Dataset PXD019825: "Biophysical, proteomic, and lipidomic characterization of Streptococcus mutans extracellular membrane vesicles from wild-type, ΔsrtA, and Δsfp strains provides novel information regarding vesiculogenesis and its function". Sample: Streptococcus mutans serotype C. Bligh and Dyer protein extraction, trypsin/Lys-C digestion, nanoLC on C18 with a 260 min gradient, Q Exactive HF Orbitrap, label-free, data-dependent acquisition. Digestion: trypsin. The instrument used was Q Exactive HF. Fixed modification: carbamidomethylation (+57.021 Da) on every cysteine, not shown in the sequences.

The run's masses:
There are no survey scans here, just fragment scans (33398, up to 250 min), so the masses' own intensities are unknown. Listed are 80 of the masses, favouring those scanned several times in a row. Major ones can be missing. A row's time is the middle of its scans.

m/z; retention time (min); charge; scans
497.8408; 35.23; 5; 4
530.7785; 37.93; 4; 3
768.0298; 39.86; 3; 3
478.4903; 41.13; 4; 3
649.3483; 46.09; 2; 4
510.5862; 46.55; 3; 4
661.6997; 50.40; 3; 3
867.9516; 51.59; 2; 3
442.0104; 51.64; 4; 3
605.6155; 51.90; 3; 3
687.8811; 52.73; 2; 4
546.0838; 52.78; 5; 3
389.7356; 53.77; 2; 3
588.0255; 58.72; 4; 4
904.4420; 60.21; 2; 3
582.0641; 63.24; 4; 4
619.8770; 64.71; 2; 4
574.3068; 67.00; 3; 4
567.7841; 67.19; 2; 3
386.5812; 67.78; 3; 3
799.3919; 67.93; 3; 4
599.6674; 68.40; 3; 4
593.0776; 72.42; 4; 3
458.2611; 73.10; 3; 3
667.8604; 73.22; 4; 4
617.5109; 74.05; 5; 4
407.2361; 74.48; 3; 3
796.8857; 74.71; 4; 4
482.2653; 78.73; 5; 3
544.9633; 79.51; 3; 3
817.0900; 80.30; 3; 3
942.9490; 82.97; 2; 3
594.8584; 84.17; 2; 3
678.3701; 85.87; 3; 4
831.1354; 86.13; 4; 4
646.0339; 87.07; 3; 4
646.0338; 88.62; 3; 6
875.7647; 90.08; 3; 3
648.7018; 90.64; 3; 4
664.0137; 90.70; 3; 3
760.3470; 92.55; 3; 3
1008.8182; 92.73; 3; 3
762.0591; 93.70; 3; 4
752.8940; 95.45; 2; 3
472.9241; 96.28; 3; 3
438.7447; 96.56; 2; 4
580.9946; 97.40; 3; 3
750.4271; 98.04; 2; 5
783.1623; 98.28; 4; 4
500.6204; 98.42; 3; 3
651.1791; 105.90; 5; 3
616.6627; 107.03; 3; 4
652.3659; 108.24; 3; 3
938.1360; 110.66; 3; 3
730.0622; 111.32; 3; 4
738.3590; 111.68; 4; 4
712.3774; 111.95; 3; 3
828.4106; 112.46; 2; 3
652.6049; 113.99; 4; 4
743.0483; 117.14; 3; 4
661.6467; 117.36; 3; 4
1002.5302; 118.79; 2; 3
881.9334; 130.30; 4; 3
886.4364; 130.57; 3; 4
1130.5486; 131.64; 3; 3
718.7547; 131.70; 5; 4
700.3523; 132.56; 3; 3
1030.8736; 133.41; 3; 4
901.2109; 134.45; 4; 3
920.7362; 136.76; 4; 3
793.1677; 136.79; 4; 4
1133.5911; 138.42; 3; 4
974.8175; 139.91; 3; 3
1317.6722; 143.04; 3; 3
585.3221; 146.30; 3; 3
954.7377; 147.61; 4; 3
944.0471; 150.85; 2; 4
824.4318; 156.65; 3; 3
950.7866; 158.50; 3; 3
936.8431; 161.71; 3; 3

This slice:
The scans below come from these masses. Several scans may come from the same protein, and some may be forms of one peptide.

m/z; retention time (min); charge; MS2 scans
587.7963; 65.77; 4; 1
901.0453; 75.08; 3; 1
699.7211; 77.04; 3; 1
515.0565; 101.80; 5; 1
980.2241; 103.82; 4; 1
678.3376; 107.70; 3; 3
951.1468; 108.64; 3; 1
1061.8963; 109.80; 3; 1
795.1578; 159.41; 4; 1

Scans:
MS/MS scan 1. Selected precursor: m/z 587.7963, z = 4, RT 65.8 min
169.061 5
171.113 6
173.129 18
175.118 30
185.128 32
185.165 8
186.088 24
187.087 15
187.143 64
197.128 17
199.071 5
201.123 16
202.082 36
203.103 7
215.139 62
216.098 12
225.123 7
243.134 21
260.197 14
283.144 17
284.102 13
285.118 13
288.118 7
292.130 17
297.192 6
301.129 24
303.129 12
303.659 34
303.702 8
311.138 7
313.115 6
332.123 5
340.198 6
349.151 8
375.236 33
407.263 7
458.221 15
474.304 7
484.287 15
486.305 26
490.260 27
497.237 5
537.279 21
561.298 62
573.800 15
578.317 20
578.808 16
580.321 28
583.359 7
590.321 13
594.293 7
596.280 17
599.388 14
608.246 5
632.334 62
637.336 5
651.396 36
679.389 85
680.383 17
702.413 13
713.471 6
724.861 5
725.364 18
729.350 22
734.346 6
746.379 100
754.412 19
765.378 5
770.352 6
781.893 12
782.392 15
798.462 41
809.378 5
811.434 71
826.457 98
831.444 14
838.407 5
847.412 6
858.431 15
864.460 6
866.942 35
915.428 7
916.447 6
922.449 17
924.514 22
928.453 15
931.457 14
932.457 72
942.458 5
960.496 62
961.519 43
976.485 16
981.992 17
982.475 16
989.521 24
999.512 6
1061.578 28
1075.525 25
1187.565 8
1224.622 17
Candidates: {"AISNTEGLNSHYHIGPSYFLK": "confident, 99%"}
Source protein: Endonuclease (SMU_1485c, Q8DT81)
Fragment annotation: 185.13 -> b2, 260.20 -> y2, 407.26 -> y3, 724.86 -> y12^2+, 754.41 -> y6, 781.89 -> y13^2+, 782.39 -> y13^2+ isotope, 811.43 -> y7, 858.43 -> y15-17^2+, 866.94 -> y15^2+, 922.45 -> y16-18^2+, 924.51 -> y8, 931.46 -> y16^2+, 981.99 -> y17^2+, 1061.58 -> y9, 1224.62 -> y10

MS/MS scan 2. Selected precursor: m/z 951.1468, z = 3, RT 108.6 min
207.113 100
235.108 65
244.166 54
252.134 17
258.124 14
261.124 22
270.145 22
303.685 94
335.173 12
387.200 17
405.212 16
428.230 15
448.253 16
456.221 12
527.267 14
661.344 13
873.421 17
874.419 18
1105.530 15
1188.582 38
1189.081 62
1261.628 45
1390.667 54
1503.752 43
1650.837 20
Candidates: {"SFLGAPTAWAAQFIETEQNKSTASAPK": "probable, 90%"}
Source protein: DUF1129 domain-containing protein (IGS65_009185, A0AAX1K249)
Fragment annotation: 207.11 -> a2, 235.11 -> b2, 244.17 -> y2, 252.13 -> internal APT-18, 258.12 -> internal AW, 270.15 -> internal APT, 387.20 -> b4-18, 405.21 -> b4, 456.22 -> internal PTAW, 661.34 -> y7, 1188.58 -> y22^2+, 1189.08 -> y22^2+ isotope, 1261.63 -> y12, 1390.67 -> y13, 1503.75 -> y14, 1650.84 -> y15

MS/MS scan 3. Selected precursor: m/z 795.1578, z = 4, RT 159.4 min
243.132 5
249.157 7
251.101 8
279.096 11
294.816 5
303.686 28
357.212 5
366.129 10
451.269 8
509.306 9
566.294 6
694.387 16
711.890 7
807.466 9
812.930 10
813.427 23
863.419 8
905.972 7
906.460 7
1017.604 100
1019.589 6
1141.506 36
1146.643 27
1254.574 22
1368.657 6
Candidates: {"LKDLDYDYDILWSDYLEPLLKDYLR": "confident, 99%"}
Source protein: Endonuclease (SMU_1485c, Q8DT81)
Fragment annotation: 243.13 -> internal LE, 251.10 -> internal DY-28, 279.10 -> internal DY, 357.21 -> b3, 366.13 -> internal SDY, 451.27 -> y3, 509.31 -> y8^2+, 566.29 -> y4, 694.39 -> y5, 711.89 -> y11^2+, 807.47 -> y6, 812.93 -> y13^2+, 863.42 -> b7, 905.97 -> y14^2+, 1017.60 -> y8, 1141.51 -> b9, 1146.64 -> y9, 1254.57 -> b10

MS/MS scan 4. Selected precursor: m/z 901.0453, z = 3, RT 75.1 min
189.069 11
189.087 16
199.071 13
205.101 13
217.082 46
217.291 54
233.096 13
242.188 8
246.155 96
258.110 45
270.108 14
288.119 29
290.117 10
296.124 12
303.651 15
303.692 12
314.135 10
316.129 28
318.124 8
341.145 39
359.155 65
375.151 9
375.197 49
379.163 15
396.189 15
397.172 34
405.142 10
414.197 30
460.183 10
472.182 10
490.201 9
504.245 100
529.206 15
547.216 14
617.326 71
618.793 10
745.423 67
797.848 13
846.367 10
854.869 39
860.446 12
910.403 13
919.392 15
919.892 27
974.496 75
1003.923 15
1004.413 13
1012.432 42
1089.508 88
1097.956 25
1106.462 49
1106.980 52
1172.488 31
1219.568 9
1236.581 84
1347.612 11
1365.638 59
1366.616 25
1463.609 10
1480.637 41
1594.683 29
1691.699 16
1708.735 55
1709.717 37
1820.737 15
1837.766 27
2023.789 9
Candidates: {"AADTMGMWENNDEFDNDKIEEAR": "confident, 99%"}
Source protein: Endonuclease (SMU_1485c, Q8DT81)
Fragment annotation: 189.07 -> internal MG, 189.09 -> internal DT-28, 199.07 -> internal DT-18, 205.10 -> internal TM-28, 217.08 -> internal DT, 233.10 -> internal TM, 242.19 -> internal KI, 246.16 -> y2, 258.11 -> b3, 270.11 -> internal ADT-18, 288.12 -> internal ADT, 290.12 -> internal TMG, 316.13 -> internal WE, 318.12 -> internal MW, 341.15 -> b4-18, 359.16 -> b4, 375.20 -> y3, 405.14 -> internal DTMG, 472.18 -> b5-18, 490.20 -> b5, 504.25 -> y4, 529.21 -> b6-18, 547.22 -> b6, 617.33 -> y5, 618.79 -> y10^2+, 745.42 -> y6, 797.85 -> y13^2+, 846.37 -> y14-17^2+, 854.87 -> y14^2+, 860.45 -> y7, 919.39 -> y15^2+, 919.89 -> y15^2+ isotope, 974.50 -> y8, 1003.92 -> y16-17^2+, 1012.43 -> y16^2+, 1089.51 -> y9, 1097.96 -> y18-17^2+, 1106.46 -> y18^2+, 1219.57 -> y10-17, 1236.58 -> y10, 1347.61 -> y11-18, 1365.64 -> y11, 1463.61 -> y12-17, 1480.64 -> y12, 1594.68 -> y13, 1691.70 -> y14-17, 1708.74 -> y14, 1820.74 -> y15-17, 1837.77 -> y15

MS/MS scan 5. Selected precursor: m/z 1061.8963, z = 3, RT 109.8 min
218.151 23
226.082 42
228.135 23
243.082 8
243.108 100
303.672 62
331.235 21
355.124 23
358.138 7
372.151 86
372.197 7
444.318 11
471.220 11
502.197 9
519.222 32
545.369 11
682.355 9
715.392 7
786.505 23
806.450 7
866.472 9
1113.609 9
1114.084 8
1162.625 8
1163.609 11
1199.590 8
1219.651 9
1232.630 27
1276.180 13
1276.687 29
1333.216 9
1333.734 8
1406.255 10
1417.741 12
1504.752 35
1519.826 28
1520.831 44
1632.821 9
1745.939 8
Candidates: {"NQEFINIVTHQLLQSGKSDEDIQTILAK via the M+1 peak": "probable, 90%", "NQEFIN[Deamidated]IVTHQLLQSGKSDEDIQTILAK": "unlikely, 5%"}
Either deamidation, or the instrument picked a heavier isotope.
Source protein: DUF1129 domain-containing protein (IGS65_009185, A0AAX1K249)
Fragment annotation, assuming the first: 218.15 -> y2, 226.08 -> b2-17, 228.14 -> internal IN, 243.11 -> b2, 331.24 -> y3, 355.12 -> b3-17, 372.15 -> b3, 444.32 -> y4, 502.20 -> b4-17, 519.22 -> b4, 545.37 -> y5, 786.51 -> y7, 1162.63 -> y21^2+, 1232.63 -> y11, 1276.18 -> y23^2+, 1276.69 -> y23^2+ isotope, 1406.26 -> y25^2+, 1417.74 -> y13, 1632.82 -> y15, 1745.94 -> y16

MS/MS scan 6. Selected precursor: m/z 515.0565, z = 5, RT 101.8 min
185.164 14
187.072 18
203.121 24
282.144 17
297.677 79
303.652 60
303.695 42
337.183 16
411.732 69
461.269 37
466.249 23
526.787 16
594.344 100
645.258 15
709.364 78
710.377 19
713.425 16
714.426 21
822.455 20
Candidates: no confident match

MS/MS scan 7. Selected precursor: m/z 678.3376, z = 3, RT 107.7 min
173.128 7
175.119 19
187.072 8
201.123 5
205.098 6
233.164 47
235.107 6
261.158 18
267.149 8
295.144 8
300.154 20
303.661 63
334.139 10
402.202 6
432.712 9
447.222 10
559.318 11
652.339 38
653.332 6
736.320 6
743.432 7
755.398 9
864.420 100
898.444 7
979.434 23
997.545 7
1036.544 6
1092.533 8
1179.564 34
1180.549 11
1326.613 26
Candidates: {"IFGELFFSIDPDYRGEK": "confident, 99%"}
Source protein: Endonuclease (SMU_1485c, Q8DT81)
Fragment annotation: 173.13 -> internal SI-28, 187.07 -> internal GE, 201.12 -> internal SI, 205.10 -> internal FG, 233.16 -> a2, 235.11 -> internal FS, 261.16 -> b2, 267.15 -> internal FF-28, 295.14 -> internal FF, 300.15 -> internal GEL, 334.14 -> internal FGE, 432.71 -> y7^2+, 447.22 -> b4, 652.34 -> y5, 864.42 -> y7, 979.43 -> y8, 1036.54 -> b9-18, 1092.53 -> y9, 1179.56 -> y10, 1326.61 -> y11

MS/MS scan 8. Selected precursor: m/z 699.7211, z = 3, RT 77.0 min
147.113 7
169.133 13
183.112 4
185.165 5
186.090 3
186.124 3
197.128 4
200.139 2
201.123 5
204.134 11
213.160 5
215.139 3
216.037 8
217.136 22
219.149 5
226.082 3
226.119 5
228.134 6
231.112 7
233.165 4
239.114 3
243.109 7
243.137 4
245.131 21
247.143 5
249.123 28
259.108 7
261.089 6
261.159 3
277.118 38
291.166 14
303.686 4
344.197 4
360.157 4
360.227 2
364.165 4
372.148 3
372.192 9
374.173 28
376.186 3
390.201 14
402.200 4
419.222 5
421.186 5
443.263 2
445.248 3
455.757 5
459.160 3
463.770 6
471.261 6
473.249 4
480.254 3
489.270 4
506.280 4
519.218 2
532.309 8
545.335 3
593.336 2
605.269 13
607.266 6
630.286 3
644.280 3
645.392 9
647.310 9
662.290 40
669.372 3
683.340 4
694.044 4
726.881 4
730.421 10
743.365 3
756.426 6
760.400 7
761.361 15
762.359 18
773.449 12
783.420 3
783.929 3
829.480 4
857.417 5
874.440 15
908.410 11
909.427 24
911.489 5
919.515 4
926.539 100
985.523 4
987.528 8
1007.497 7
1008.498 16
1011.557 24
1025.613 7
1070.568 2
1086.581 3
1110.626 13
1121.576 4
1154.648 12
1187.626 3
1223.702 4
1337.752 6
Candidates: {"KNQEFINIVTHQLLQSGK": "confident, 99%"}
Source protein: DUF1129 domain-containing protein (IGS65_009185, A0AAX1K249)
Fragment annotation: 147.11 -> y1, 186.12 -> y2-18, 204.13 -> y2, 226.12 -> b2-17, 291.17 -> y3, 372.15 -> internal NQE, 372.19 -> b6-17^2+, 402.20 -> y4-17, 419.22 -> y4, 455.76 -> y8^2+, 480.25 -> internal THQL, 506.28 -> y9^2+, 519.22 -> internal NQEF, 532.31 -> y5, 630.29 -> b5-17, 645.39 -> y6, 647.31 -> b5, 669.37 -> y12^2+, 694.04 -> prec-17^3+, 726.88 -> b12^2+, 743.37 -> b6-17, 756.43 -> y7-17, 760.40 -> b6, 773.45 -> y7, 783.42 -> b13^2+, 783.93 -> b13^2+ isotope, 857.42 -> b7-17, 874.44 -> b7, 987.53 -> b8, 1011.56 -> y9, 1086.58 -> b9, 1110.63 -> y10, 1187.63 -> b10, 1223.70 -> y11, 1337.75 -> y12
Probable second peptide in the scan: EFIVFVGPSGCGK (2+), giving 277.12 -> b2, 364.17 -> y3, 390.20 -> b3, 421.19 -> y4, 489.27 -> b4, 605.27 -> y6, 662.29 -> y7, 761.36 -> y8, 1007.50 -> y10

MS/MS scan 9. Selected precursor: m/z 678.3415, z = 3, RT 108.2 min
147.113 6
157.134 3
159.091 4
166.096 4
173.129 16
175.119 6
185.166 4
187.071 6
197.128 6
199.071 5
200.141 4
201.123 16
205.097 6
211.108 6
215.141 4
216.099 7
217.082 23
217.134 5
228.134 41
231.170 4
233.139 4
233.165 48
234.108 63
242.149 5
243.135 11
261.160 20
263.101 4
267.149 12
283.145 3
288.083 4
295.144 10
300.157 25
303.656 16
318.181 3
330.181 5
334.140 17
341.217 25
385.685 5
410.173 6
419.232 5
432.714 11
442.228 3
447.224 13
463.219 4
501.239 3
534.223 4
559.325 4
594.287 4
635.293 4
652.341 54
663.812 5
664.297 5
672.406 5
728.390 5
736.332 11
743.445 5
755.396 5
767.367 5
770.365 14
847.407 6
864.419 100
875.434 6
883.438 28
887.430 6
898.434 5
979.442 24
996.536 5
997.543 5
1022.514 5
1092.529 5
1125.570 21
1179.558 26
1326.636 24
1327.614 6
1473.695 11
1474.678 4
Same precursor as scan 7. Shared peaks include scan 7's b4, y5, y7, y7^2+, y8, y9, y10 and y11.
Candidates: {"IFGELFFSIDPDYRGEK": "confident, 99%"}
Source protein: Endonuclease (SMU_1485c, Q8DT81)
Fragment annotation: 147.11 -> y1, 233.17 -> a2, 261.16 -> b2, 300.16 -> internal GEL, 318.18 -> b3, 334.14 -> internal FGE, 432.71 -> y7^2+, 447.22 -> b4, 463.22 -> internal FSID, 652.34 -> y5, 663.81 -> y11^2+, 767.37 -> y6, 864.42 -> y7, 979.44 -> y8, 1092.53 -> y9, 1179.56 -> y10, 1326.64 -> y11, 1473.70 -> y12

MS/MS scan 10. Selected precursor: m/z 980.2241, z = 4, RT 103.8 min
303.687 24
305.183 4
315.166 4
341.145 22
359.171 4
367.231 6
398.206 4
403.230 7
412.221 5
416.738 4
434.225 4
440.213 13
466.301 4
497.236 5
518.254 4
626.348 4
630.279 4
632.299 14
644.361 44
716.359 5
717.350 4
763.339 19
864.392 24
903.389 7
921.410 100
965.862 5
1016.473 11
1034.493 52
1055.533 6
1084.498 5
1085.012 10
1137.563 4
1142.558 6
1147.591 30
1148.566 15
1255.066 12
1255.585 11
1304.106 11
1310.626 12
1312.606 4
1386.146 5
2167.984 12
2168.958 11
Candidates: {"GAVSTQYANLHETDEKFYIPENVYIIGTMNDIDR via the M+1 peak": "possible, 40%", "GAVSTQYAN[Deamidated]LHETDEKFYIPENVYIIGTMNDIDR": "unlikely, 25%", "GAVSTQYANLHETDEKFYIPEN[Deamidated]VYIIGTMNDIDR": "unlikely, 15%", "GAVSTQ[Deamidated]YANLHETDEKFYIPENVYIIGTMNDIDR": "unlikely, 5%"}
Either deamidation, or the instrument picked a heavier isotope.
Source protein: Endonuclease (SMU_1485c, Q8DT81)
Fragment annotation, assuming the first: 315.17 -> b4, 341.15 -> internal PEN, 398.21 -> b5-18, 403.23 -> y3, 440.21 -> internal PENV, 518.25 -> y4, 632.30 -> y5, 716.36 -> internal PENVYI, 763.34 -> y6, 864.39 -> y7, 903.39 -> y8-18, 921.41 -> y8, 1016.47 -> y9-18, 1034.49 -> y9, 1142.56 -> b11, 1310.63 -> y11

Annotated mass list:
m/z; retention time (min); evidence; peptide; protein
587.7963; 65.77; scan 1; AISNTEGLNSHYHIGPSYFLK; Endonuclease (Q8DT81)
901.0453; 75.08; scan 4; AADTMGMWENNDEFDNDKIEEAR; Endonuclease (Q8DT81)
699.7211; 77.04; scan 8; KNQEFINIVTHQLLQSGK; DUF1129 domain-containing protein (A0AAX1K249)
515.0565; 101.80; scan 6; not assigned; -
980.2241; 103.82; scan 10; GAVSTQYANLHETDEKFYIPENVYIIGTMNDIDR via the M+1 peak (uncertain); Endonuclease (Q8DT81)
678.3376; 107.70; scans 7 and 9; IFGELFFSIDPDYRGEK; Endonuclease (Q8DT81)
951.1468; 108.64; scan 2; SFLGAPTAWAAQFIETEQNKSTASAPK; DUF1129 domain-containing protein (A0AAX1K249)
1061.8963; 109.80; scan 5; NQEFINIVTHQLLQSGKSDEDIQTILAK via the M+1 peak; DUF1129 domain-containing protein (A0AAX1K249)
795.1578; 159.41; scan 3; LKDLDYDYDILWSDYLEPLLKDYLR; Endonuclease (Q8DT81)

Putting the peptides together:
- Scans 1, 3, 4, 7, 9 and 10: 5 peptides of Endonuclease (SMU_1485c, Q8DT81). These scans cover residues 395-445, 465-487 and 496-541 of its 567 residues.
- Scans 2, 5 and 8: 3 peptides of DUF1129 domain-containing protein (IGS65_009185, A0AAX1K249). These scans cover residues 9-37 and 54-80 of its 220 residues.